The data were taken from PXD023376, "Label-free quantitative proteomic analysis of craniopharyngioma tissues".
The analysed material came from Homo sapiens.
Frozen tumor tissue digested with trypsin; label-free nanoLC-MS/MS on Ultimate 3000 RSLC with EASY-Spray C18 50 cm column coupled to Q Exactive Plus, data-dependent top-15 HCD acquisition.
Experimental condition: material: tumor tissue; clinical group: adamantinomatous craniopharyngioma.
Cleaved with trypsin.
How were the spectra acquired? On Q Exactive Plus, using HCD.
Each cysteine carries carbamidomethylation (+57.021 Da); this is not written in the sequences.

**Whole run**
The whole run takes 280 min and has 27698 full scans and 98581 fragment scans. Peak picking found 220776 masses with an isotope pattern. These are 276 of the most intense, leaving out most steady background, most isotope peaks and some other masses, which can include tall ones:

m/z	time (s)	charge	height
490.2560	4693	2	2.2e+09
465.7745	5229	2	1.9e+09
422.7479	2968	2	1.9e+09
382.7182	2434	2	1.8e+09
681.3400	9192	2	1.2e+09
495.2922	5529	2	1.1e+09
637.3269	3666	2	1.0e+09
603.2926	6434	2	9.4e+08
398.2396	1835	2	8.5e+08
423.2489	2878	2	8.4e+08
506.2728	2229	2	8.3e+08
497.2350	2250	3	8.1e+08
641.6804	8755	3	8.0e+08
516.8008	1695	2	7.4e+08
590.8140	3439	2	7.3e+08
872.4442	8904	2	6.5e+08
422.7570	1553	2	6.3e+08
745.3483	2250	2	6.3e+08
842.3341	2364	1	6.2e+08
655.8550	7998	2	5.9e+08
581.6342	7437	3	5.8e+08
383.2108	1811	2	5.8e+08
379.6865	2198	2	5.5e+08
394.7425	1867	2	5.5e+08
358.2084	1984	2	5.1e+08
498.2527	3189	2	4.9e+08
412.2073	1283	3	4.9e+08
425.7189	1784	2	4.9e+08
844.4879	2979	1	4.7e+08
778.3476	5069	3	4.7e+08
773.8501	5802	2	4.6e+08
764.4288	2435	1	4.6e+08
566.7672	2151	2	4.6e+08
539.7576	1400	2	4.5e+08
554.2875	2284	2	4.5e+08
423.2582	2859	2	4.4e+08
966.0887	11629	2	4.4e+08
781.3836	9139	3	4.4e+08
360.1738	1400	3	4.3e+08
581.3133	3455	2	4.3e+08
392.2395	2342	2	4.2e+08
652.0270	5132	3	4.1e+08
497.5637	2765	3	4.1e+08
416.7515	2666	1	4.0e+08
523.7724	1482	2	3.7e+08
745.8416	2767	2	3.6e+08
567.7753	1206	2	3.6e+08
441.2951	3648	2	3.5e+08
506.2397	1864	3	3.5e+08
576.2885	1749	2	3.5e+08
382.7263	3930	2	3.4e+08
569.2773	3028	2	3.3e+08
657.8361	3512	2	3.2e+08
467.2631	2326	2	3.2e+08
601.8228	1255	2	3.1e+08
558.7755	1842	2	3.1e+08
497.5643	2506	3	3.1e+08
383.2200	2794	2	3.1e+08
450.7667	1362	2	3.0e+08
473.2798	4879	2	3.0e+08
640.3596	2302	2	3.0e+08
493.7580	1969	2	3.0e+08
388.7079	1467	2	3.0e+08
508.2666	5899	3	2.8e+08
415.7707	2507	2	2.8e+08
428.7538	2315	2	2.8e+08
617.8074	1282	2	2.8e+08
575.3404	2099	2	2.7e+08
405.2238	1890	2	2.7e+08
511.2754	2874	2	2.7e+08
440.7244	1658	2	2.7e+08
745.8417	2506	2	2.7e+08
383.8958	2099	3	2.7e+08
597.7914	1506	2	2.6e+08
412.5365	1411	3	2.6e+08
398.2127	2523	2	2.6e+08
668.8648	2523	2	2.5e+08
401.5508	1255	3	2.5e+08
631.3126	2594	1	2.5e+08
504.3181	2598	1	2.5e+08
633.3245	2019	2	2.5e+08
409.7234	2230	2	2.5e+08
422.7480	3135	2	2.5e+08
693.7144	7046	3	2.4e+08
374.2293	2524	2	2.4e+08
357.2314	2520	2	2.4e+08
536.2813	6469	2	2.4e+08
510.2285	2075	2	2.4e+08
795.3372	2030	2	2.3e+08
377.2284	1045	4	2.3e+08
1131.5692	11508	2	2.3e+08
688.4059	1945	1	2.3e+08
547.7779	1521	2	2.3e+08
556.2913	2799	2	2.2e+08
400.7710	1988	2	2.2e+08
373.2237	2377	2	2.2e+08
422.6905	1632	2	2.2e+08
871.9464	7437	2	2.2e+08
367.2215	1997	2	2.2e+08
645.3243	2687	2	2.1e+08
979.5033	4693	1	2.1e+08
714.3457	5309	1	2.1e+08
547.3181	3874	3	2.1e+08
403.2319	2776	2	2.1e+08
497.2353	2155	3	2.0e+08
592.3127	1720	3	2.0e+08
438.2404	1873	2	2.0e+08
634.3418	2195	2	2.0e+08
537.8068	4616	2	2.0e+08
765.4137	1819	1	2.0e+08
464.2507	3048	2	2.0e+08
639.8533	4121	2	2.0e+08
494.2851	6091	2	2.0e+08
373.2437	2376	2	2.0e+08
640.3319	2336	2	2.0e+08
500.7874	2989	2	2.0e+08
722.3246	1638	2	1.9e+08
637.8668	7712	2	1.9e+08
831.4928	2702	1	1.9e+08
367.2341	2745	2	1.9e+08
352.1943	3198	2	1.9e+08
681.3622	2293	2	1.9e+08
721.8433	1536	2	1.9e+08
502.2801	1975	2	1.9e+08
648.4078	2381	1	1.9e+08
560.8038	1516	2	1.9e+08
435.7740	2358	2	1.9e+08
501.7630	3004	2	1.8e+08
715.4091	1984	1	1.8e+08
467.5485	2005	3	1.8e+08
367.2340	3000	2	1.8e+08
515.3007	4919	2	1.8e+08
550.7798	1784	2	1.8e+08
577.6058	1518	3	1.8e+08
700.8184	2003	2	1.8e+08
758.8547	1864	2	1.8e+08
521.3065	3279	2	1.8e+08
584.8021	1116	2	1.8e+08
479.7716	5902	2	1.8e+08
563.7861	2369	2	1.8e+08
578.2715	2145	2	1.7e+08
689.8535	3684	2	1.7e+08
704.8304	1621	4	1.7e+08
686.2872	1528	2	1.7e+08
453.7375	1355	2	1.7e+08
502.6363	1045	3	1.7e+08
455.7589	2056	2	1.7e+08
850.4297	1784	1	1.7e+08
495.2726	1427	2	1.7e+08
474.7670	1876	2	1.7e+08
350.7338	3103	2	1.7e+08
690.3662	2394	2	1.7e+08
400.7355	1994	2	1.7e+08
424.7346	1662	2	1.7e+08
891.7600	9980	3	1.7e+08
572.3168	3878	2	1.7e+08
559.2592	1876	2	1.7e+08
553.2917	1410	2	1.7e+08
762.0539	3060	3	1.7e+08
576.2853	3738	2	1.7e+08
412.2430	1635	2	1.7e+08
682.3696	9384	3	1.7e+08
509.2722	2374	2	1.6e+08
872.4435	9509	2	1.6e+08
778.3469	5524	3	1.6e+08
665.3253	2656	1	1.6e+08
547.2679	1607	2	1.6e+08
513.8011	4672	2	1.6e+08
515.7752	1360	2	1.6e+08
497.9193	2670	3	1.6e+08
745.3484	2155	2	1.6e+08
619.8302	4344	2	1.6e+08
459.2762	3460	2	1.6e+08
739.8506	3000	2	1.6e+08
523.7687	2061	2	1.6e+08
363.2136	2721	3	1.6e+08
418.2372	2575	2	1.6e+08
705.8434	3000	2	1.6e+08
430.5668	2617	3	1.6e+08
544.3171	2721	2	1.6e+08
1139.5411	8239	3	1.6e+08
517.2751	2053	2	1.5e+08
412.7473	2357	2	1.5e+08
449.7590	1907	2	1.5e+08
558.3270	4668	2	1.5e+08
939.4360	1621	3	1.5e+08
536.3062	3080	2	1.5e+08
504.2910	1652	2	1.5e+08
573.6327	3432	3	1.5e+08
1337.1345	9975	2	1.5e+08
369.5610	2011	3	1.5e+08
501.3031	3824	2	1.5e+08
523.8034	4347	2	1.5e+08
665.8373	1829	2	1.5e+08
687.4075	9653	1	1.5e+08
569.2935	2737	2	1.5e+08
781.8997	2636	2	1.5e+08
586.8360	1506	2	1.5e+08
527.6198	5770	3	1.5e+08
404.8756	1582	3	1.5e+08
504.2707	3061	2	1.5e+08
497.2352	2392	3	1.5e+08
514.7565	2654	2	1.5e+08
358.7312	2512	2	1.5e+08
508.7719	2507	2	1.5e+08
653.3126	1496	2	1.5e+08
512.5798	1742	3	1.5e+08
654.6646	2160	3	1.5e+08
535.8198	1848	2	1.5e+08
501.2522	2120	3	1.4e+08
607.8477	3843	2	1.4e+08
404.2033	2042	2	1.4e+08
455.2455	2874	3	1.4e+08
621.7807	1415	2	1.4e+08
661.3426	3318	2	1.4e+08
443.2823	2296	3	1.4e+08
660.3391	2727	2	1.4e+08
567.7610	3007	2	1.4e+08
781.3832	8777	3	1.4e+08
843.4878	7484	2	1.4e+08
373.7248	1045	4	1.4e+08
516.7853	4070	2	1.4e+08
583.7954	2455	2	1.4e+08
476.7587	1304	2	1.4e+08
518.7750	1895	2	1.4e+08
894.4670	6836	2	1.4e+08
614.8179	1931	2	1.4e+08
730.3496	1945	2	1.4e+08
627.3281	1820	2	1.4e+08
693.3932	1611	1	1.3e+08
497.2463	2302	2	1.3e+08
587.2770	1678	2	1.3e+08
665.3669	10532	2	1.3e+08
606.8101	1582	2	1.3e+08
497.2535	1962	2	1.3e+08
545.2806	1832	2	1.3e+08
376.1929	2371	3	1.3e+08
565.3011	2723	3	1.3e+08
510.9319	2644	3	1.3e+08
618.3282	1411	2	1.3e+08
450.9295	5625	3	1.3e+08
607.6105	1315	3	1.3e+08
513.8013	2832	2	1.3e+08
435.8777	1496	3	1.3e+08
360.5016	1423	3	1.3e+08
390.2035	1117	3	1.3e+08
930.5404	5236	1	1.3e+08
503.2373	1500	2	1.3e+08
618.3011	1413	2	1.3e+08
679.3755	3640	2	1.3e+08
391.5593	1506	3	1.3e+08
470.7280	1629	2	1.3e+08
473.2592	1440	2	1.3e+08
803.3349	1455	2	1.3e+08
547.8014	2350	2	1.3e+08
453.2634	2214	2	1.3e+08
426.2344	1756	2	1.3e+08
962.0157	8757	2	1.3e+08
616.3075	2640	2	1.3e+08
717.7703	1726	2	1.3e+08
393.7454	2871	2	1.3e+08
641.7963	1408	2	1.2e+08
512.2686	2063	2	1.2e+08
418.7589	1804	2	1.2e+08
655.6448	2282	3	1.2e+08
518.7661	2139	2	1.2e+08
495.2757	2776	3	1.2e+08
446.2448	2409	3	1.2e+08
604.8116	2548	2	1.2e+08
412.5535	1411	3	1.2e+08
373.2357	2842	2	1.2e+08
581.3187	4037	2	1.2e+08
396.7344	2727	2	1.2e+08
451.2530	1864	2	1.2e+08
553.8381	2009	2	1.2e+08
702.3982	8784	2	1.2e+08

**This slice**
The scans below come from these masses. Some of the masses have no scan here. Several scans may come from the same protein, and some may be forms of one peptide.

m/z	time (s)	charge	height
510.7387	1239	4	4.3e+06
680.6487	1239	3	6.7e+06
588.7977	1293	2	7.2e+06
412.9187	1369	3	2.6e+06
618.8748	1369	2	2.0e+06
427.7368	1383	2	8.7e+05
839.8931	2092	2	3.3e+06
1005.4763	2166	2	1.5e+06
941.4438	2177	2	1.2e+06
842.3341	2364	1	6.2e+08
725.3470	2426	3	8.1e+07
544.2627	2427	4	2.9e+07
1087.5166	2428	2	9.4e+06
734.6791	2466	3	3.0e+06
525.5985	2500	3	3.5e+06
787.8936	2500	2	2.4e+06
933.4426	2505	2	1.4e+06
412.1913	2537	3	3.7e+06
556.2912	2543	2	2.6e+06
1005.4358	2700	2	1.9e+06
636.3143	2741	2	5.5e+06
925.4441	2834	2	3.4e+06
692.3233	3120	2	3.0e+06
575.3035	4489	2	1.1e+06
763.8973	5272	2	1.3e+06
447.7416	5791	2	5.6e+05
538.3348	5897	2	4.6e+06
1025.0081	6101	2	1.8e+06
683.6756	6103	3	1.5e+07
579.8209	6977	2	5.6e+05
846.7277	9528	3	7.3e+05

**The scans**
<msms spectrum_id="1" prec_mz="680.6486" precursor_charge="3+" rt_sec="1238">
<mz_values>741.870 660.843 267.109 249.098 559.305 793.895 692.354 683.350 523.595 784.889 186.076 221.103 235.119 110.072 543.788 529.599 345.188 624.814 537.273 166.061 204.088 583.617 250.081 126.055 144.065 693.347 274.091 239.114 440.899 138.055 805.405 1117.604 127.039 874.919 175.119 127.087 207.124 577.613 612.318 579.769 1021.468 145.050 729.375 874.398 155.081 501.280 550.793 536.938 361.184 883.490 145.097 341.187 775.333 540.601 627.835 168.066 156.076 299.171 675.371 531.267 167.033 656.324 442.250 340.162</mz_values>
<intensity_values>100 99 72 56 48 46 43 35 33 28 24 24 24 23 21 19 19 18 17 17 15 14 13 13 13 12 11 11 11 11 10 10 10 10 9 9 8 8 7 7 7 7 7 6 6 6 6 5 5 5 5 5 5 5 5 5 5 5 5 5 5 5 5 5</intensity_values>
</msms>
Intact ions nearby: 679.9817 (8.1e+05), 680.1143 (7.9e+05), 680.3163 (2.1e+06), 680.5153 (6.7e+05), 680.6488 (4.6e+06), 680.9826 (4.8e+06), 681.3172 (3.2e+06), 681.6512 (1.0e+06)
Peak identities: 175.119 is y1, 883.490 is y7, 442.250 is y7++, 1117.604 is y9, 559.305 is y9++, 627.835 is y10++, 267.109 is b2, 550.793 is y9-NH3++, 249.098 is b2-H2O, 239.114 is a2, 138.055 is HexNAc fragment oxonium, 144.065 is HexNAc fragment oxonium, 168.066 is HexNAc-2H2O oxonium, 186.076 is HexNAc-H2O oxonium, 204.088 is HexNAc oxonium, 274.091 is NeuAc-H2O oxonium, 529.599 is Y1+++, 692.354 is Y0++, 793.895 is Y1++, 207.124 is internal HP-CO, 235.119 is internal HP, 110.072 is imm(H)
Peptide call: EHPHPT(+656.23)ARPWR 90%
Source protein: Collagen alpha-1(XVIII) chain (COL18A1, P39060)

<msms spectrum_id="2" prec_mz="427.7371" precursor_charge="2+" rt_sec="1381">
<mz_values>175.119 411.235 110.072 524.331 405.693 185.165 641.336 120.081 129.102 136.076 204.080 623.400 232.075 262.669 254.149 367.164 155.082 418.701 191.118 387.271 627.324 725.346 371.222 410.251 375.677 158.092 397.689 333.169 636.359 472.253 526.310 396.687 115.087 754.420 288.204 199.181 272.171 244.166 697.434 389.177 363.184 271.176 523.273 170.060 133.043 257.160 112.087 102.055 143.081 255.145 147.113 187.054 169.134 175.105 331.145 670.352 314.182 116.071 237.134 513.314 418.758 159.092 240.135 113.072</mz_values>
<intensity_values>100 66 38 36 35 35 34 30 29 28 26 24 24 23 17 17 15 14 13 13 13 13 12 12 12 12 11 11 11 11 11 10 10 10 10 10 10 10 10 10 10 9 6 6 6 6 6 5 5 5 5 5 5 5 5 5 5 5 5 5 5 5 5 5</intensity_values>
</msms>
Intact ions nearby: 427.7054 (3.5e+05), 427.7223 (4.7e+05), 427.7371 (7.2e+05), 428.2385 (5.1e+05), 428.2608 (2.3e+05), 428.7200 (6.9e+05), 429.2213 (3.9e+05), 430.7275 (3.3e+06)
Peak identities: 175.119 is y1, 288.204 is y2, 387.271 is y3, 524.331 is y4, 262.669 is y4++, 623.400 is y5, 232.075 is b2, 331.145 is b3, 158.092 is y1-NH3, 271.176 is y2-NH3, 133.043 is a1, 204.080 is a2, 110.072 is imm(H), 112.087 is imm(R-NH3)
Peptide call: CAVHVIR 98%
Source protein: AP-1 complex subunit gamma-1 (AP1G1, O43747)

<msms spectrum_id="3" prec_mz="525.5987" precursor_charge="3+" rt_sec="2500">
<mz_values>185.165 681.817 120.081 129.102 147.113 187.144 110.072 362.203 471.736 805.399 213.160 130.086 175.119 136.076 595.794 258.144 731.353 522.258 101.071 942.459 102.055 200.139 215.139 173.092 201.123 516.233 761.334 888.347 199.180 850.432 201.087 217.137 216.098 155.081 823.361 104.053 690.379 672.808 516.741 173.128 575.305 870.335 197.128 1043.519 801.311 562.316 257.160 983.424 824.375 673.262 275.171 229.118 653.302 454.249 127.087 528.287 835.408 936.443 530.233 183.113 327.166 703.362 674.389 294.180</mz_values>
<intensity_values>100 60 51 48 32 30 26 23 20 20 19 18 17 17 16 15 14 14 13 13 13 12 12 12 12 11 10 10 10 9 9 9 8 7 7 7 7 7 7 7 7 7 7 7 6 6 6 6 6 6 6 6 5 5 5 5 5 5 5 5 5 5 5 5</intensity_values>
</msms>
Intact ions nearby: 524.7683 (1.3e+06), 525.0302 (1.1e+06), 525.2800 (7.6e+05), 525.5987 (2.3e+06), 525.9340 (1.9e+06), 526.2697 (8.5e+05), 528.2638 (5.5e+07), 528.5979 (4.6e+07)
Peak identities: 147.113 is y1, 275.171 is y2, 362.203 is y3, 562.316 is y5, 690.379 is y6, 805.399 is y7, 942.459 is y8, 471.736 is y8++, 1043.519 is y9, 522.258 is y9++, 595.794 is y10++, 653.302 is y11++, 681.817 is y12++, 731.353 is y13++, 213.160 is b2, 129.102 is y1-H2O, 130.086 is y1-NH3, 257.160 is y2-H2O, 258.144 is y2-NH3, 173.092 is y3-NH3++, 672.808 is y12-H2O++, 185.165 is a2, 173.128 is internal SI-CO, 183.113 is internal SI-H2O, 201.123 is internal SI, 216.098 is internal QS, 101.071 is imm(Q), 110.072 is imm(H), 120.081 is imm(F)
Peptide call: LVGDFTHDQSISQK 99%
Source protein: Nuclear pore complex protein Nup205 (NUP205, Q92621)

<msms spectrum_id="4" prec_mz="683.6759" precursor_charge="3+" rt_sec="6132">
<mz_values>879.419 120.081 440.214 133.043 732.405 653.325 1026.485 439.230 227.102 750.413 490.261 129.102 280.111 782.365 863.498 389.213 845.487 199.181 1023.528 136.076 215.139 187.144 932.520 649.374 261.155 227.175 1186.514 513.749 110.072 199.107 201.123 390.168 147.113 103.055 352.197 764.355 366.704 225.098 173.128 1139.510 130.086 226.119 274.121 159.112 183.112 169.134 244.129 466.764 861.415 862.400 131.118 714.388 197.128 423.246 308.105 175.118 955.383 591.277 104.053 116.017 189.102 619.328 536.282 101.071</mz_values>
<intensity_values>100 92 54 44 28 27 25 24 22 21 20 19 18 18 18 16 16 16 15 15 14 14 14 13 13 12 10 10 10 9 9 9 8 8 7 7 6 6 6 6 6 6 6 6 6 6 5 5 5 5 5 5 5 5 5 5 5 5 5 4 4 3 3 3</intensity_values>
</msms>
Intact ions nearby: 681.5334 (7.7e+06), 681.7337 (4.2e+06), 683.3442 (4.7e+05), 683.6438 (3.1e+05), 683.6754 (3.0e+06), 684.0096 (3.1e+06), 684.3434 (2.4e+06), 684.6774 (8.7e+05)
Peak identities: 147.113 is y1, 261.155 is y2, 389.213 is y4, 490.261 is y5, 653.325 is y6, 782.365 is y7, 879.419 is y8, 440.214 is y8++, 1026.485 is y9, 513.749 is y9++, 1186.514 is y10, 215.139 is b2, 352.197 is b3, 439.230 is b4, 536.282 is b5, 750.413 is b7, 863.498 is b8, 1023.528 is b9, 129.102 is y1-H2O, 130.086 is y1-NH3, 244.129 is y2-NH3, 764.355 is y7-H2O, 861.415 is y8-H2O, 862.400 is y8-NH3, 197.128 is b2-H2O, 732.405 is b7-H2O, 366.704 is b7-H2O++, 845.487 is b8-H2O, 423.246 is b8-H2O++, 187.144 is a2, 199.107 is internal PE-CO, 225.098 is internal HS, 227.102 is internal PE, 274.121 is internal IC, 280.111 is internal CF-CO, 308.105 is internal CF, 390.168 is internal PEY, 110.072 is imm(H), 120.081 is imm(F), 133.043 is imm(C(cam)), 136.076 is imm(Y)
Peptide call: ITHSPLTICFPEYTGANK 99%
Source protein: Guanine nucleotide-binding protein G(i) subunit alpha-2 (GNAI2, P04899)

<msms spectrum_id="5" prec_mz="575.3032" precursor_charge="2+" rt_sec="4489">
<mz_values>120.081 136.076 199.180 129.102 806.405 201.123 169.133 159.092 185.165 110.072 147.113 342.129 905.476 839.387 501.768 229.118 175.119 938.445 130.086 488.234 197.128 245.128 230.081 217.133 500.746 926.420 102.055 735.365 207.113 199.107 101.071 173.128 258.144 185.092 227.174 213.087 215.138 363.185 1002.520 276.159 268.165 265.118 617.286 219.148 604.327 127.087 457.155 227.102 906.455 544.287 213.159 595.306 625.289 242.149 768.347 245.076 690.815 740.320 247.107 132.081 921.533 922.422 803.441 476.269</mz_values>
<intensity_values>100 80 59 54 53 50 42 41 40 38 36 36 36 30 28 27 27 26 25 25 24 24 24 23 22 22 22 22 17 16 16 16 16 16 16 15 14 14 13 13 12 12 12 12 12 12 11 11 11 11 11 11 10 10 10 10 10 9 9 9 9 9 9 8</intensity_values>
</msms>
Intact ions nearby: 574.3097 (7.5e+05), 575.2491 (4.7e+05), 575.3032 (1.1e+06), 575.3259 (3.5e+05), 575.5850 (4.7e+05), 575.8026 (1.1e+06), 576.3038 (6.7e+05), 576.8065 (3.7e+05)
Peak identities: 147.113 is y1, 276.159 is y2, 363.185 is y3, 476.269 is y4, 604.327 is y5, 735.365 is y6, 806.405 is y7, 905.476 is y8, 1002.520 is y9, 501.768 is y9++, 245.128 is b2, 129.102 is y1-H2O, 130.086 is y1-NH3, 258.144 is y2-H2O, 217.133 is a2, 268.165 is internal PVA, 101.071 is imm(Q), 102.055 is imm(E), 120.081 is imm(F)
Peptide call: FPVAMQISEK 99%
Source protein: Clathrin heavy chain 1 (CLTC, Q00610)

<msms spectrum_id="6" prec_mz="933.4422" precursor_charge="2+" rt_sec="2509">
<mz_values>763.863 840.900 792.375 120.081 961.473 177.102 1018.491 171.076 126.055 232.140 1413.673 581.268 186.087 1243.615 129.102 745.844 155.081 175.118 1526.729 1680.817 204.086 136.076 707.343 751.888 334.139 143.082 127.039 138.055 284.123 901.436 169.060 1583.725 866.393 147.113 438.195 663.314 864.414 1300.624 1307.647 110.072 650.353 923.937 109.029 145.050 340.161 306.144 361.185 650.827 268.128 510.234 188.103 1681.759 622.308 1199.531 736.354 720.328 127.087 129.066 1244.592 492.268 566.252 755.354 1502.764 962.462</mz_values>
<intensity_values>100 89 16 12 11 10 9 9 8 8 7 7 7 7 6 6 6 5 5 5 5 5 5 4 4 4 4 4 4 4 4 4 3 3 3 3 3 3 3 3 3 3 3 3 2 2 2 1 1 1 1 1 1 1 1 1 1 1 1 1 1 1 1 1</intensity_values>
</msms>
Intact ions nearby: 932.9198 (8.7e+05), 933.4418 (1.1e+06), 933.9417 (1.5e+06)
Peak identities: 175.118 is y1, 232.140 is y2, 361.185 is y3, 581.268 is y5, 864.414 is y8, 961.473 is y9, 1018.491 is y10, 1243.615 is y12, 622.308 is y12++, 1300.624 is y13, 650.827 is y13++, 1413.673 is y14, 707.343 is y14++, 1526.729 is y15, 763.863 is y15++, 1583.725 is y16, 792.375 is y16++, 1680.817 is y17, 840.900 is y17++, 186.087 is b2, 340.161 is b4, 566.252 is b6, 720.328 is b8, 755.354 is y15-NH3++, 169.060 is b2-NH3, 127.087 is internal PG-CO, 143.082 is internal GP(+15.99)-CO, 155.081 is internal PG, 171.076 is internal GP(+15.99), 268.128 is internal PGP(+15.99), 284.123 is internal GP(+15.99)P(+15.99), 438.195 is internal PGP(+15.99)P(+15.99)G, 136.076 is imm(Y)
Peptide call: GQPGP(+15.99)P(+15.99)GPQGPP(+15.99)GIGYEGR 75%; alternatively something unlisted 25%
Source protein: Collagen alpha-1(XVIII) chain (COL18A1, P39060), if the peptide is right

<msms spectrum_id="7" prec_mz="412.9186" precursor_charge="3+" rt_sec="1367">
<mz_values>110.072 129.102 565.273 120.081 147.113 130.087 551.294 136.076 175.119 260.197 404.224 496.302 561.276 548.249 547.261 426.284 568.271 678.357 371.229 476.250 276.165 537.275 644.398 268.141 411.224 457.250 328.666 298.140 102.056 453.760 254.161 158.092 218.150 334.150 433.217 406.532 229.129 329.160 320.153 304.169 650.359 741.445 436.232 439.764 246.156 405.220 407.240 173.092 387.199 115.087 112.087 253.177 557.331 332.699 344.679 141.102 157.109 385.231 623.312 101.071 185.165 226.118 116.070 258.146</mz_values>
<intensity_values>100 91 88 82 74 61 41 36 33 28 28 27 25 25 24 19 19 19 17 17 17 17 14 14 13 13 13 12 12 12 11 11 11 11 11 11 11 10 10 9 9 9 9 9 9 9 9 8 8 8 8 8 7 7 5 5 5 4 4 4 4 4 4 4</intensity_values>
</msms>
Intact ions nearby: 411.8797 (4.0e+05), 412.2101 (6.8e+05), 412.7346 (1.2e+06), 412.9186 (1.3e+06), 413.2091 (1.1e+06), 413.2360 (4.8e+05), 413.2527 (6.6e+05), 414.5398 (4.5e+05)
Peak identities: 147.113 is y1, 218.150 is y2, 644.398 is y6, 741.445 is y7, 371.229 is y7++, 254.161 is b2, 496.302 is b4, 332.699 is b6++, 453.760 is b8++, 129.102 is y1-H2O, 130.087 is y1-NH3, 407.240 is prec-NH3+++, 298.140 is internal PAE, 411.224 is internal PAEL, 102.056 is imm(E), 112.087 is imm(R-NH3)
Peptide call: RPNKPAELIAK 99%
Source protein: Cullin-4B (CUL4B, Q13620) (or a close relative)

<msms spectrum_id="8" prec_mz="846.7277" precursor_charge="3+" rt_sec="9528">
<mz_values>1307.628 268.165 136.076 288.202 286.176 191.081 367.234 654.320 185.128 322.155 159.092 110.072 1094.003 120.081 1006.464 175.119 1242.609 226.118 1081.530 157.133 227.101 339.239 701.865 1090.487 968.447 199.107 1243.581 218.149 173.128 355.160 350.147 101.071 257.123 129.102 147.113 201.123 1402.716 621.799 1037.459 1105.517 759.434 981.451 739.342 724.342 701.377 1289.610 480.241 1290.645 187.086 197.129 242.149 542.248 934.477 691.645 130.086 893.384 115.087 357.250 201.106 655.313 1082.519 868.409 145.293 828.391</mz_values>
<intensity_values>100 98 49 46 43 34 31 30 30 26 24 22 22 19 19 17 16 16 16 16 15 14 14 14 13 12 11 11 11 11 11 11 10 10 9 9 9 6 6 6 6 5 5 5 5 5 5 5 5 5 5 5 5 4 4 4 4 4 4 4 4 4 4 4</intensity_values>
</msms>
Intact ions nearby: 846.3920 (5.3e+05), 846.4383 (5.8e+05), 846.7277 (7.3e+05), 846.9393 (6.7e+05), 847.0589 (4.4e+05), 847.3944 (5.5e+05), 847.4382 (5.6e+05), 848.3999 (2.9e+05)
Peak identities: no ion series assigned
Peptide call: no confident match

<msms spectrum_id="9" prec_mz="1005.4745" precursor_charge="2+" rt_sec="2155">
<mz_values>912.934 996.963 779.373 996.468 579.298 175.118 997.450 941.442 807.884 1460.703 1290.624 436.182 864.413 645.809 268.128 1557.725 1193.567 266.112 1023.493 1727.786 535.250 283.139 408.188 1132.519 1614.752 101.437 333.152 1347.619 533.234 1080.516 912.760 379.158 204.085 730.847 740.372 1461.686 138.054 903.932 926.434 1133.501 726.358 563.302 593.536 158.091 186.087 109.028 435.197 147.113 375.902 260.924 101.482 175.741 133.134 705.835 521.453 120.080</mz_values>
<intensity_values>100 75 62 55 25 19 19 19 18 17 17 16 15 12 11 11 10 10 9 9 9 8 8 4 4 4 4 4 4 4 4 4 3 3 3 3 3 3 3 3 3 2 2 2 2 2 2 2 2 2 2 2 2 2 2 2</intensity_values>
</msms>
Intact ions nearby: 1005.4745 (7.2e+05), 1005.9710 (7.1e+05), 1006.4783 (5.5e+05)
Peak identities: 175.118 is y1, 579.298 is y5, 726.358 is y6, 926.434 is y8, 1023.493 is y9, 1080.516 is y10, 1193.567 is y11, 1290.624 is y12, 645.809 is y12++, 1347.619 is y13, 1460.703 is y14, 730.847 is y14++, 1557.725 is y15, 779.373 is y15++, 1614.752 is y16, 807.884 is y16++, 1727.786 is y17, 864.413 is y17++, 912.934 is y18++, 941.442 is y19++, 186.087 is b2, 283.139 is b3, 903.932 is y18-H2O++, 266.112 is b3-NH3, 379.158 is b4-NH3, 435.197 is b5-H2O, 436.182 is b5-NH3, 533.234 is b6-NH3, 158.091 is a2, 996.468 is prec-H2O++, 996.963 is prec-NH3++, 268.128 is internal GPP(+15.99), 535.250 is internal PP(+15.99)GPP(+15.99)G, 120.080 is imm(F)
Peptide call: QGPP(+15.99)GPP(+15.99)GPP(+15.99)GPP(+15.99)SFP(+15.99)GPHR 65%; alternatively QGPP(+15.99)GPP(+15.99)GPP(+15.99)GP(+15.99)PSFP(+15.99)GPHR 5%; alternatively something unlisted 30%
Too few site-determining ions to place the modification firmly.
Source protein: Collagen alpha-1(XVIII) chain (COL18A1, P39060), if the peptide is right

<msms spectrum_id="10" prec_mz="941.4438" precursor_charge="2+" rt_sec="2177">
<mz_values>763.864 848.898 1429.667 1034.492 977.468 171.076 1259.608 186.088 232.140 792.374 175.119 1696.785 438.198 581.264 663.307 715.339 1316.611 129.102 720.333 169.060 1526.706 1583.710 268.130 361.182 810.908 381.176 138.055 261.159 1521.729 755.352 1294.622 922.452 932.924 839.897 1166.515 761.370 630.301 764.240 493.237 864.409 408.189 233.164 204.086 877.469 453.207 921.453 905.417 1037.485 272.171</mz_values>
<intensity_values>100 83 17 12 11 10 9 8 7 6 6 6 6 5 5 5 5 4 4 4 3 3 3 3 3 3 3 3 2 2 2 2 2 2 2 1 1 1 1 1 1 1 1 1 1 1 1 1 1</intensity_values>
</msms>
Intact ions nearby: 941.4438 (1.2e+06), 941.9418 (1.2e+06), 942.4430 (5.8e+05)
Peak identities: 175.119 is y1, 232.140 is y2, 361.182 is y3, 581.264 is y5, 864.409 is y8, 977.468 is y9, 1034.492 is y10, 1259.608 is y12, 630.301 is y12++, 1316.611 is y13, 1429.667 is y14, 715.339 is y14++, 1526.706 is y15, 763.864 is y15++, 792.374 is y16++, 1696.785 is y17, 848.898 is y17++, 186.088 is b2, 453.207 is b5, 720.333 is b8, 905.417 is b10, 755.352 is y15-NH3++, 839.897 is y17-H2O++, 169.060 is b2-NH3, 932.924 is prec-NH3++, 171.076 is internal P(+15.99)G, 268.130 is internal P(+15.99)GP, 381.176 is internal P(+15.99)GPP(+15.99), 438.198 is internal P(+15.99)GPP(+15.99)G, 493.237 is internal PP(+15.99)GPQ
Peptide call: GQP(+15.99)GPP(+15.99)GPQGP(+15.99)P(+15.99)GIGYEGR 75%; alternatively something unlisted 25%
Source protein: Collagen alpha-1(XVIII) chain (COL18A1, P39060), if the peptide is right

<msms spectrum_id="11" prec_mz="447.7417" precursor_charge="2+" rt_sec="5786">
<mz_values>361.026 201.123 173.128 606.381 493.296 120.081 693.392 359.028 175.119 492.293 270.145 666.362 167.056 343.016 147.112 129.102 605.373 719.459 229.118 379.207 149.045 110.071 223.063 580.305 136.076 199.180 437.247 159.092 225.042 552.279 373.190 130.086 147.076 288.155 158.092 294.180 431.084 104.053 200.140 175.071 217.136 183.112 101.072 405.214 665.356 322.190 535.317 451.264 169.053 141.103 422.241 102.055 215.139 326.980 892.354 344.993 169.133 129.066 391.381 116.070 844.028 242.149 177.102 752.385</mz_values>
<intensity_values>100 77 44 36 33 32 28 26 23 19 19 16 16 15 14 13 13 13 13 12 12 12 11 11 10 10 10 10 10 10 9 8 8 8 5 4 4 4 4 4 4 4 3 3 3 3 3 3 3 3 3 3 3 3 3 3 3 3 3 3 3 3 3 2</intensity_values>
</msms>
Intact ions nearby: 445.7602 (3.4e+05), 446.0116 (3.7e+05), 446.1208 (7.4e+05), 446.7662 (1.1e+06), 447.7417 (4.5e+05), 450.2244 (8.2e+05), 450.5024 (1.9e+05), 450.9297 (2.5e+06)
Peak identities: 147.112 is y1, 294.180 is y2, 422.241 is y3, 535.317 is y4, 666.362 is y5, 229.118 is b2, 129.102 is y1-H2O, 130.086 is y1-NH3, 405.214 is y3-NH3, 201.123 is a2, 373.190 is internal MIQ, 101.072 is imm(Q), 104.053 is imm(M), 120.081 is imm(F)
Peptide call: DIMIQFK 85%; alternatively something unlisted 15%
Source protein: Cullin-4B (CUL4B, Q13620)
Further peaks fit a co-eluting peptide: SSLLLGFR/2 at m/z 446.77, with 175.071 is b2, 175.119 is y1, 288.155 is b3, 379.207 is y3, 492.293 is y4, 605.373 is y5

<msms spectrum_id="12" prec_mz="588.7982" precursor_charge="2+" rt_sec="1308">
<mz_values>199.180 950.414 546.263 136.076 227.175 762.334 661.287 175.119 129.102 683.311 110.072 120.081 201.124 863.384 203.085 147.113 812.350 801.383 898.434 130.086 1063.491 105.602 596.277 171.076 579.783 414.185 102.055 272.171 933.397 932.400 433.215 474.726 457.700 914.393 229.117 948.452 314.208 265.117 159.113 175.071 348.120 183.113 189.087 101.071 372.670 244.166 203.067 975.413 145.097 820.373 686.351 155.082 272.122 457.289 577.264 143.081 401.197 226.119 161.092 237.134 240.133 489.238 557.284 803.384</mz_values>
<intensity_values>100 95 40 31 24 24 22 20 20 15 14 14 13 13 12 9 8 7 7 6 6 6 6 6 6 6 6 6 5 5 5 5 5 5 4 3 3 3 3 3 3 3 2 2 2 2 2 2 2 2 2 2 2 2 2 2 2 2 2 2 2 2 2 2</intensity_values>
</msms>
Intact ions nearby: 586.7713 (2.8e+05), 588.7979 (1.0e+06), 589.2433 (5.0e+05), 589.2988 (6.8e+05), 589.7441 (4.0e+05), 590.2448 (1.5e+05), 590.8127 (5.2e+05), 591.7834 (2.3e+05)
Peak identities: 175.119 is y1, 489.238 is y4, 546.263 is y5, 661.287 is y6, 762.334 is y7, 863.384 is y8, 950.414 is y9, 1063.491 is y10, 227.175 is b2, 314.208 is b3, 265.117 is y5-NH3++, 372.670 is y7-H2O++, 932.400 is y9-H2O, 933.397 is y9-NH3, 199.180 is a2, 579.783 is prec-H2O++, 161.092 is internal ST-CO, 171.076 is internal ST-H2O, 183.113 is internal IS-H2O, 189.087 is internal ST, 201.124 is internal IS, 101.071 is imm(Q), 102.055 is imm(E)
Peptide call: IISTTN(+0.98)GGQER 99%
Source protein: Amine oxidase [flavin-containing] B (MAOB, P27338)

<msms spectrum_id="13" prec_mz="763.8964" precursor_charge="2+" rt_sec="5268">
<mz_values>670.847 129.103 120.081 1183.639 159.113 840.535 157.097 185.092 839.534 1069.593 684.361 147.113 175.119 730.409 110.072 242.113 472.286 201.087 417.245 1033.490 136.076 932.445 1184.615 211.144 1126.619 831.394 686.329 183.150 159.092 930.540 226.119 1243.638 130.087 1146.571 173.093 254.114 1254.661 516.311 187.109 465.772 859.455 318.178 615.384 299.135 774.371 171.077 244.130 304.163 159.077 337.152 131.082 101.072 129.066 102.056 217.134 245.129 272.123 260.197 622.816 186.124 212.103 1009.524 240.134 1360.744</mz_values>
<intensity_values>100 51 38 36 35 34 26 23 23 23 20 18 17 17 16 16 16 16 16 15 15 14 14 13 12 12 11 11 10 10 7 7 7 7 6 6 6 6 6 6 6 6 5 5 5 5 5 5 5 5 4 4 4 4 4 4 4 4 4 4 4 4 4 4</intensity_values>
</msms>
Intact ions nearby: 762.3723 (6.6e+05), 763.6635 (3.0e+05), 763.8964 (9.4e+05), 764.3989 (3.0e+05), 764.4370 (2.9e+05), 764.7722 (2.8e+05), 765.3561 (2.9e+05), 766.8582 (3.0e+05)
Peak identities: 175.119 is y1, 304.163 is y2, 774.371 is y6, 831.394 is y7, 932.445 is y8, 1033.490 is y9, 1146.571 is y10, 1243.638 is y11, 670.847 is y12++, 187.109 is b2, 159.113 is a2, 102.056 is imm(E), 120.081 is imm(F)
Peptide call: VSPPLTTGPPEFER 99%
Source protein: Leukotriene C4 synthase (LTC4S, Q16873)
Further peaks fit a co-eluting peptide: AEEDKIPLLVVGNK/2 at m/z 762.94, with 147.113 is y1, 201.087 is b2, 318.178 is y3, 417.245 is y4, 516.311 is y5, 839.534 is y8

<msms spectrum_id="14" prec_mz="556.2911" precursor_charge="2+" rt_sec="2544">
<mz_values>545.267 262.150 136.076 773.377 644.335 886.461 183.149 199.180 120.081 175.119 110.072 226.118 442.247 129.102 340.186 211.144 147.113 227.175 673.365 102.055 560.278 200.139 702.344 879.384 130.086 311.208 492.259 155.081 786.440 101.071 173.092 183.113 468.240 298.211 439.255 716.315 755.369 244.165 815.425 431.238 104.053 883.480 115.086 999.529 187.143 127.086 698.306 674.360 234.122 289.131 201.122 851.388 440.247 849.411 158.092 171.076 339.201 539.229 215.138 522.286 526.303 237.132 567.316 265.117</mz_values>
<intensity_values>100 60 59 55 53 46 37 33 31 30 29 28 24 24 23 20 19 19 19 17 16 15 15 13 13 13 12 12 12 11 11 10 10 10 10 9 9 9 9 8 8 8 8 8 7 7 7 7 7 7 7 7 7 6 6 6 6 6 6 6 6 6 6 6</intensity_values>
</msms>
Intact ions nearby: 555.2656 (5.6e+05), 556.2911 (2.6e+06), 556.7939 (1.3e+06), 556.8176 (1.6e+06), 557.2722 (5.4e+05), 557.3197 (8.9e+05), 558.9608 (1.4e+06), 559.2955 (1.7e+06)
Peak identities: 175.119 is y1, 262.150 is y2, 545.267 is y5, 644.335 is y6, 773.377 is y7, 886.461 is y8, 492.259 is y9++, 226.118 is b3, 339.201 is b4, 468.240 is b5, 567.316 is b6, 158.092 is y1-NH3, 755.369 is y7-H2O, 101.071 is a2, 311.208 is a4, 440.247 is a5, 340.186 is internal PLE, 439.255 is internal PLEV, 102.055 is imm(E)
Peptide call: AGPLEVPADSR 99%
Source protein: Transforming growth factor-beta receptor type 3-like protein (TGFBR3L, H3BV60)

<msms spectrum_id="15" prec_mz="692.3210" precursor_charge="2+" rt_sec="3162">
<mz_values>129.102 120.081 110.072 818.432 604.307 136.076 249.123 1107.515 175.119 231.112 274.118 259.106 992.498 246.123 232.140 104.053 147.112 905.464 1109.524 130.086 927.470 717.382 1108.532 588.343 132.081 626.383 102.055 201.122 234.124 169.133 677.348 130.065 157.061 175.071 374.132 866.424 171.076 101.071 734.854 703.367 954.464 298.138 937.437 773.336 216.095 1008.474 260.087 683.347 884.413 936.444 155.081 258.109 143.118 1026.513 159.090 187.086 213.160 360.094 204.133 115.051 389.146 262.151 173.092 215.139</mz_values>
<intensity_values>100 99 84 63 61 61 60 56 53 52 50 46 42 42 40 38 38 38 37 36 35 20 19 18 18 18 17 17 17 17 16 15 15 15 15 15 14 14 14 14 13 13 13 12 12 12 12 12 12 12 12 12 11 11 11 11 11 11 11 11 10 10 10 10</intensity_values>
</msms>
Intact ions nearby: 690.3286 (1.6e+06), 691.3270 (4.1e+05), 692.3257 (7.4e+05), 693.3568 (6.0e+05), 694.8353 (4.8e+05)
Peak identities: 175.119 is y1, 604.307 is y5, 717.382 is y6, 818.432 is y7, 905.464 is y8, 992.498 is y9, 1107.515 is y10, 259.106 is b2-H2O, 374.132 is b3-H2O, 102.055 is a1, 249.123 is a2, 120.081 is imm(F)
Peptide call: EFDSSTLNESVR 99%
Source protein: Protein YIPF6 (YIPF6, Q96EC8)

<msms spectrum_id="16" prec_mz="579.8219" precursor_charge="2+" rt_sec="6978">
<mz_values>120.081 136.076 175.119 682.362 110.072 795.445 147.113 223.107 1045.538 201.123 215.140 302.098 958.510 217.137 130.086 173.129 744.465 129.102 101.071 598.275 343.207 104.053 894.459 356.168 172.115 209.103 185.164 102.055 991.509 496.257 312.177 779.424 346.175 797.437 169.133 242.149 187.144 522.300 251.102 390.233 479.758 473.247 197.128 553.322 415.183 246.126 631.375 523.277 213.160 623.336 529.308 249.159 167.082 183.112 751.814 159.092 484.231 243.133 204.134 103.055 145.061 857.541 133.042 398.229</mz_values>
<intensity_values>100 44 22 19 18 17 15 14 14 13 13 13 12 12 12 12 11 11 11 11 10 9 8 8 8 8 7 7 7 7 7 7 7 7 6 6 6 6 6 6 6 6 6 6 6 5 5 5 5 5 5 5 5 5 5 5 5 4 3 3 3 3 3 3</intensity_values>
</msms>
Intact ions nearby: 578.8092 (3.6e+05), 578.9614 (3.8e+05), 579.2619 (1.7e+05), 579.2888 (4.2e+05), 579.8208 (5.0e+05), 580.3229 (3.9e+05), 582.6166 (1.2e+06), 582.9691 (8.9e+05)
Peak identities: 147.113 is y1, 204.134 is y2, 390.233 is y4, 631.375 is y6, 744.465 is y7, 857.541 is y8, 522.300 is y10++, 302.098 is b3, 415.183 is b4, 129.102 is y1-H2O, 130.086 is y1-NH3, 145.061 is a2, 101.071 is imm(Q), 102.055 is imm(E)
Peptide call: N(+0.98)GEILQISVGK 90%
Source protein: Thioredoxin-related transmembrane protein 4 (TMX4, Q9H1E5)

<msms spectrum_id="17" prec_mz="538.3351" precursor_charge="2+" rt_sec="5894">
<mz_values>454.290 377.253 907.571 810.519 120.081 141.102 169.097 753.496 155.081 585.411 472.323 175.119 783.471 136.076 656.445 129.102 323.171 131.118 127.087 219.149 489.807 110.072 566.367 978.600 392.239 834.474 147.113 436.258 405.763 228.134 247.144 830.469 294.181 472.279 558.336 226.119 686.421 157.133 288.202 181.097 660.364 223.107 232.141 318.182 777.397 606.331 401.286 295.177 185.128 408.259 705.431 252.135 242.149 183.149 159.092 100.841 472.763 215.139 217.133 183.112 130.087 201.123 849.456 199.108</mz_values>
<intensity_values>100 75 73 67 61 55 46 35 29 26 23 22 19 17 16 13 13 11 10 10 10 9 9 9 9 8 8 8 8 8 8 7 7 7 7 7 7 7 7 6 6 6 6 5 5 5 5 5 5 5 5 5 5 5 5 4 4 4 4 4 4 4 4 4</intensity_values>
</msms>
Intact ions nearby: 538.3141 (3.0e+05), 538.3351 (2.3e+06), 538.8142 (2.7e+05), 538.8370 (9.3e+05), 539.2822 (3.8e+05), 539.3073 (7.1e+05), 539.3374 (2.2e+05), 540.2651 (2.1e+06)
Peak identities: 175.119 is y1, 288.202 is y2, 401.286 is y3, 472.323 is y4, 585.411 is y5, 656.445 is y6, 753.496 is y7, 377.253 is y7++, 810.519 is y8, 405.763 is y8++, 907.571 is y9, 454.290 is y9++, 978.600 is y10, 489.807 is y10++, 169.097 is b2, 323.171 is b4, 141.102 is a2, 295.177 is a4, 127.087 is internal PG-CO, 155.081 is internal PG, 157.133 is internal AL-CO, 185.128 is internal AL, 226.119 is internal APG, 252.135 is internal PGP, 436.258 is internal PGPAL
Peptide call: PAPGPALALLR 99%
Source protein: Transforming growth factor-beta receptor type 3-like protein (TGFBR3L, H3BV60)

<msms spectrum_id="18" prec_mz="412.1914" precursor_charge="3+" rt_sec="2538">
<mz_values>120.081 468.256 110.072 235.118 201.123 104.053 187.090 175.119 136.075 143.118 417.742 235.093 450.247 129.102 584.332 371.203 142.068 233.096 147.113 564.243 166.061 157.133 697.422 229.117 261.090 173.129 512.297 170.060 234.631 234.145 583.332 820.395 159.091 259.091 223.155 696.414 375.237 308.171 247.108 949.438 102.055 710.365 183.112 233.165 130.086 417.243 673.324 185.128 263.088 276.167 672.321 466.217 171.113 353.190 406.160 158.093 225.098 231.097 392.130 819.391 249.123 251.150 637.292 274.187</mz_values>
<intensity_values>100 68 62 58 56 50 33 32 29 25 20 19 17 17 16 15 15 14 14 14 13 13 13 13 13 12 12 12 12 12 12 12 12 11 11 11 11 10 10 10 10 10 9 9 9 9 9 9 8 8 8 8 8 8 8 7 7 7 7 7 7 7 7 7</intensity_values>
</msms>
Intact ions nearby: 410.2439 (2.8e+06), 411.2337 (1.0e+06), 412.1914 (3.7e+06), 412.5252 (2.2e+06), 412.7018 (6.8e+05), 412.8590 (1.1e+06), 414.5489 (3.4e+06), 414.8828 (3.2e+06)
Peak identities: 147.113 is y1, 234.145 is y2, 371.203 is y3, 468.256 is y4, 234.631 is y4++, 263.088 is b2, 392.130 is b3, 129.102 is y1-H2O, 130.086 is y1-NH3, 353.190 is y3-H2O, 450.247 is y4-H2O, 235.093 is a2, 406.160 is internal EEF, 102.055 is imm(E), 104.053 is imm(M), 110.072 is imm(H), 120.081 is imm(F)
Peptide call: MMEEFVPHSK 99%
Source protein: Nck-associated protein 1 (NCKAP1, Q9Y2A7)

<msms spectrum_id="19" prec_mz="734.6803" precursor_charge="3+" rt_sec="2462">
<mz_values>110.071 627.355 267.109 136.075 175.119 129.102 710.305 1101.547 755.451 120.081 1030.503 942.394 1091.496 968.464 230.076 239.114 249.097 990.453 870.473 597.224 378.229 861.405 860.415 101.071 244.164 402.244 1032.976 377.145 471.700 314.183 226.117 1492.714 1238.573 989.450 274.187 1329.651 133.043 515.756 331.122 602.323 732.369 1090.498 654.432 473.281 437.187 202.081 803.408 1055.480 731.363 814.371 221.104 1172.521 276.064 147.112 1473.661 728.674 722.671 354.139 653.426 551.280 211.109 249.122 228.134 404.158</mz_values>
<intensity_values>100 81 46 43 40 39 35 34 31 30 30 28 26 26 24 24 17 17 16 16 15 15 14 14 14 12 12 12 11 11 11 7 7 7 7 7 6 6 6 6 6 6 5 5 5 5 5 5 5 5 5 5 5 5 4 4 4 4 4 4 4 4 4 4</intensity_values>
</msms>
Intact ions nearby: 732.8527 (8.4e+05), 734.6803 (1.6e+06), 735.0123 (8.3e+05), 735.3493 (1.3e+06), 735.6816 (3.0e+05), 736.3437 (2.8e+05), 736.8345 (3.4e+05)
Peak identities: 175.119 is y1, 274.187 is y2, 402.244 is y3, 627.355 is y5, 314.183 is y5++, 755.451 is y6, 378.229 is y6++, 870.473 is y7, 1030.503 is y8, 515.756 is y8++, 1101.547 is y9, 551.280 is y9++, 1329.651 is y11, 1492.714 is y12, 803.408 is y13++, 860.415 is y14++, 968.464 is y16++, 1032.976 is y17++, 267.109 is b2, 354.139 is b3, 597.224 is b5, 710.305 is b6, 437.187 is b7++, 1172.521 is b10, 249.097 is b2-H2O, 239.114 is a2, 728.674 is prec-H2O+++, 226.117 is internal PQ, 228.134 is internal NL, 276.064 is internal CD, 331.122 is internal SEN, 404.158 is internal CDK, 101.071 is imm(Q), 110.071 is imm(H), 133.043 is imm(C(cam)), 136.075 is imm(Y)
Peptide call: HESENLYS(+27.99)IACDKPQQVR 65%; alternatively something unlisted 35%
Source protein: Collagen alpha-2(VI) chain (COL6A2, P12110), if the peptide is right

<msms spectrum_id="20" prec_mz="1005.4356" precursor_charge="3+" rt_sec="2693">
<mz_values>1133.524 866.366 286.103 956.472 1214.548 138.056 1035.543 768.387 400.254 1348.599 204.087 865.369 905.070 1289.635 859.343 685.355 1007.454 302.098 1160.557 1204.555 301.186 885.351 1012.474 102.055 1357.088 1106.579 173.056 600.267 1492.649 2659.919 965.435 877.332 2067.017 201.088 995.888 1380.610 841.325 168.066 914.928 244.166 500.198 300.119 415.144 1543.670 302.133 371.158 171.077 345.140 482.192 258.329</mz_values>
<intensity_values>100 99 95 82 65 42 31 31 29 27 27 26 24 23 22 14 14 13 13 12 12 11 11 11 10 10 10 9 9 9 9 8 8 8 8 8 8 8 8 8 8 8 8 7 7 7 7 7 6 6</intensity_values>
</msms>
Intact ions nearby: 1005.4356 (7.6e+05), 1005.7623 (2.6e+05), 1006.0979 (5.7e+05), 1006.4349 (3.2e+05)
Peak identities: 244.166 is y2, 301.186 is y3, 400.254 is y4, 685.355 is y7, 956.472 is y10, 1160.557 is y12, 914.928 is y19++, 1214.548 is y25++, 1357.088 is y28++, 905.070 is y28+++, 173.056 is b2, 302.098 is b3, 415.144 is b4, 768.387 is y8-H2O, 1348.599 is y28-NH3++, 286.103 is internal P(+15.99)GD, 300.119 is internal GEP(+15.99), 371.158 is internal DTGP, 102.055 is imm(E)
Peptide call: DGEP(+15.99)GDP(+15.99)GEDGKP(+15.99)GDTGPQGFP(+15.99)GTP(+15.99)GDVGPK 35%; alternatively something unlisted 65%
Source protein: Collagen alpha-1(XVIII) chain (COL18A1, P39060), if the peptide is right

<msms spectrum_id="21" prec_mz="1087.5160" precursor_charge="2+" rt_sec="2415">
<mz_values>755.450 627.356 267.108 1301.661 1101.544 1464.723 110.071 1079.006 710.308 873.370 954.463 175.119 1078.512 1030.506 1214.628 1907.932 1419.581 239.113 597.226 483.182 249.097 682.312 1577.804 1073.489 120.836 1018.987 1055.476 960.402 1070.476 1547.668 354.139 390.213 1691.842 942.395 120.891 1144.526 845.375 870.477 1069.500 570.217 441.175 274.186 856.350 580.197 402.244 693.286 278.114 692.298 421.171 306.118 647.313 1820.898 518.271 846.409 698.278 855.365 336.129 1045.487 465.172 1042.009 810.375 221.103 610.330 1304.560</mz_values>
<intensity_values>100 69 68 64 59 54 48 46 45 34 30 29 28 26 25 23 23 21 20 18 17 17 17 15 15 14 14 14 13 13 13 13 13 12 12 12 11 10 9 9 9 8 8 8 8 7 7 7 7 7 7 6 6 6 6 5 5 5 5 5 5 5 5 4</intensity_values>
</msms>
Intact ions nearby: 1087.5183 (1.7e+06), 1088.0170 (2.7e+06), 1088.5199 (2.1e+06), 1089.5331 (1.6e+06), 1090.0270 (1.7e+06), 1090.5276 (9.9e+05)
Peak identities: 175.119 is y1, 274.186 is y2, 402.244 is y3, 627.356 is y5, 755.450 is y6, 870.477 is y7, 1030.506 is y8, 1101.544 is y9, 1214.628 is y10, 1301.661 is y11, 1464.723 is y12, 1577.804 is y13, 1691.842 is y14, 1820.898 is y15, 1907.932 is y16, 954.463 is y16++, 1018.987 is y17++, 267.108 is b2, 354.139 is b3, 483.182 is b4, 597.226 is b5, 710.308 is b6, 873.370 is b7, 960.402 is b8, 1073.489 is b9, 1144.526 is b10, 1304.560 is b11, 1419.581 is b12, 1547.668 is b13, 610.330 is y5-NH3, 249.097 is b2-H2O, 336.129 is b3-H2O, 465.172 is b4-H2O, 580.197 is b5-NH3, 692.298 is b6-H2O, 693.286 is b6-NH3, 855.365 is b7-H2O, 856.350 is b7-NH3, 942.395 is b8-H2O, 1055.476 is b9-H2O, 239.113 is a2, 682.312 is a6, 845.375 is a7, 1045.487 is a9, 1078.512 is prec-H2O++, 1079.006 is prec-NH3++, 110.071 is imm(H)
Peptide call: HESENLYSIACDKPQQVR 99%
Source protein: Collagen alpha-2(VI) chain (COL6A2, P12110)

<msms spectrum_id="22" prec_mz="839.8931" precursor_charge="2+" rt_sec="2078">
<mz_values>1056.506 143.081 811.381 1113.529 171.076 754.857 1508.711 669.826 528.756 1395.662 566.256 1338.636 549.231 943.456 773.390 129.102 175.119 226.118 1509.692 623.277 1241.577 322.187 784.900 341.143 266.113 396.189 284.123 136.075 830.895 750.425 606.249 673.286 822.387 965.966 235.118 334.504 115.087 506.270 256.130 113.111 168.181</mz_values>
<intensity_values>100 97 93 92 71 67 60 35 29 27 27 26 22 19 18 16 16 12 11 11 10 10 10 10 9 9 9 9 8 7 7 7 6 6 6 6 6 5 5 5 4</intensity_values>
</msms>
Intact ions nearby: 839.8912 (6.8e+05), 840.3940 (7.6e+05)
Peak identities: 175.119 is y1, 322.187 is y2, 506.270 is y4, 773.390 is y7, 943.456 is y9, 1056.506 is y10, 528.756 is y10++, 1113.529 is y11, 1241.577 is y12, 1338.636 is y13, 669.826 is y13++, 1395.662 is y14, 1508.711 is y15, 754.857 is y15++, 811.381 is y16++, 171.076 is b2, 284.123 is b3, 341.143 is b4, 566.256 is b6, 623.277 is b7, 266.113 is b3-H2O, 549.231 is b6-NH3, 606.249 is b7-NH3, 143.081 is a2, 256.130 is a3, 830.895 is prec-H2O++, 226.118 is internal PQ, 396.189 is internal P(+15.99)GPQ
Peptide call: GP(+15.99)P(+15.99)GPQGP(+15.99)P(+15.99)GPP(+15.99)GPSFR 70%; alternatively something unlisted 30%
Source protein: Collagen alpha-1(XVIII) chain (COL18A1, P39060), if the peptide is right

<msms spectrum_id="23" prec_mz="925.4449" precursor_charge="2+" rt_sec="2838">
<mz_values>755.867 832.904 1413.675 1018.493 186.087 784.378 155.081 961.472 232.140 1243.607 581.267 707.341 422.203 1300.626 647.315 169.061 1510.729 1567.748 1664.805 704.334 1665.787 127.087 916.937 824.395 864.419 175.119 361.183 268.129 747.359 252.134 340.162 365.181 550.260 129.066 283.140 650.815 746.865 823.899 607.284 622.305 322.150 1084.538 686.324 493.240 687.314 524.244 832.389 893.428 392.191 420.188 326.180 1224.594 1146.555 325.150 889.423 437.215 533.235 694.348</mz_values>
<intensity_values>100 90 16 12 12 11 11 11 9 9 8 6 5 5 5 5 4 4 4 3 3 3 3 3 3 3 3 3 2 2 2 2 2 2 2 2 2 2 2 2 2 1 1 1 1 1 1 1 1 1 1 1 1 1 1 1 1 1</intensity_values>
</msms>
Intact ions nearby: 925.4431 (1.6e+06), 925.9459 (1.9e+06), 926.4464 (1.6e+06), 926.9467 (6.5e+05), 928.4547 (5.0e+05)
Peak identities: 175.119 is y1, 232.140 is y2, 361.183 is y3, 524.244 is y4, 581.267 is y5, 694.348 is y6, 864.419 is y8, 961.472 is y9, 1018.493 is y10, 1146.555 is y11, 1243.607 is y12, 622.305 is y12++, 1300.626 is y13, 650.815 is y13++, 1413.675 is y14, 707.341 is y14++, 1510.729 is y15, 755.867 is y15++, 1567.748 is y16, 784.378 is y16++, 1664.805 is y17, 832.904 is y17++, 186.087 is b2, 283.140 is b3, 340.162 is b4, 437.215 is b5, 550.260 is b6, 607.284 is b7, 704.334 is b8, 832.389 is b9, 889.423 is b10, 746.865 is y15-H2O++, 747.359 is y15-NH3++, 823.899 is y17-H2O++, 824.395 is y17-NH3++, 169.061 is b2-NH3, 322.150 is b4-H2O, 420.188 is b5-NH3, 533.235 is b6-NH3, 686.324 is b8-H2O, 687.314 is b8-NH3, 916.937 is prec-NH3++, 127.087 is internal PG-CO, 155.081 is internal PG, 252.134 is internal PGP, 268.129 is internal GPP(+15.99), 325.150 is internal GPP(+15.99)G, 365.181 is internal PGPP(+15.99), 422.203 is internal PGPP(+15.99)G, 493.240 is internal PP(+15.99)GPQ
Peptide call: GQPGPP(+15.99)GPQGPP(+15.99)GIGYEGR 75%; alternatively something unlisted 25%
Source protein: Collagen alpha-1(XVIII) chain (COL18A1, P39060), if the peptide is right

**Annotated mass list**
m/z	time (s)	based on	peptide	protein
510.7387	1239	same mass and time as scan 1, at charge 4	EHPHPT(+656.23)ARPWR	COL18A1
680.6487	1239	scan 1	EHPHPT(+656.23)ARPWR	COL18A1
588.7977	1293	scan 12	IISTTN(+0.98)GGQER	MAOB
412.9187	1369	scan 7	RPNKPAELIAK	CUL4B (or a close relative)
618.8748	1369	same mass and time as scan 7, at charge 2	RPNKPAELIAK	CUL4B (or a close relative)
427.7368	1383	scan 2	CAVHVIR	AP1G1
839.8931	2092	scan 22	GP(+15.99)P(+15.99)GPQGP(+15.99)P(+15.99)GPP(+15.99)GPSFR (uncertain)	COL18A1, if the peptide is right
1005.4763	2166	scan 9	QGPP(+15.99)GPP(+15.99)GPP(+15.99)GPP(+15.99)SFP(+15.99)GPHR (uncertain)	COL18A1, if the peptide is right
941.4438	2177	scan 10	GQP(+15.99)GPP(+15.99)GPQGP(+15.99)P(+15.99)GIGYEGR (uncertain)	COL18A1, if the peptide is right
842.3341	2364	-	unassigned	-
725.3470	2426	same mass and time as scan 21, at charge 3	HESENLYSIACDKPQQVR	COL6A2
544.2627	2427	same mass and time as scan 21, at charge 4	HESENLYSIACDKPQQVR	COL6A2
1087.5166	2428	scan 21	HESENLYSIACDKPQQVR	COL6A2
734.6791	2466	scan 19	HESENLYS(+27.99)IACDKPQQVR (uncertain)	COL6A2, if the peptide is right
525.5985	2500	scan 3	LVGDFTHDQSISQK	NUP205
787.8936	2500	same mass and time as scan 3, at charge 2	LVGDFTHDQSISQK	NUP205
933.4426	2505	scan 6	GQPGP(+15.99)P(+15.99)GPQGPP(+15.99)GIGYEGR (uncertain)	COL18A1, if the peptide is right
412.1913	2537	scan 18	MMEEFVPHSK	NCKAP1
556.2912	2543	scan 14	AGPLEVPADSR	TGFBR3L
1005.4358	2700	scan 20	DGEP(+15.99)GDP(+15.99)GEDGKP(+15.99)GDTGPQGFP(+15.99)GTP(+15.99)GDVGPK (only a guess)	COL18A1, if the peptide is right
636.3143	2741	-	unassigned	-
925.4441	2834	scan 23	GQPGPP(+15.99)GPQGPP(+15.99)GIGYEGR (uncertain)	COL18A1, if the peptide is right
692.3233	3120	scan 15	EFDSSTLNESVR	YIPF6
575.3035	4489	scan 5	FPVAMQISEK	CLTC
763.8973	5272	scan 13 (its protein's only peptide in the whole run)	VSPPLTTGPPEFER	LTC4S (rests on one peptide)
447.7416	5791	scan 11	DIMIQFK	CUL4B
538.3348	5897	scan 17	PAPGPALALLR	TGFBR3L
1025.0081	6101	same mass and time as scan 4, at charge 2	ITHSPLTICFPEYTGANK	GNAI2
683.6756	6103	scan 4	ITHSPLTICFPEYTGANK	GNAI2
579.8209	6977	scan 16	N(+0.98)GEILQISVGK	TMX4
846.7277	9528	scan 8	unassigned	-

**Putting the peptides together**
- Scans 7 and 11: 2 peptides of Cullin-4B (CUL4B, Q13620). These scans cover residues 555-565 and 657-663 of its 913 residues. 1 of the peptides could also come from a close relative.
- Scans 14 and 17: 2 peptides of Transforming growth factor-beta receptor type 3-like protein (TGFBR3L, H3BV60). These scans cover residues 54-64 and 93-103 of its 292 residues.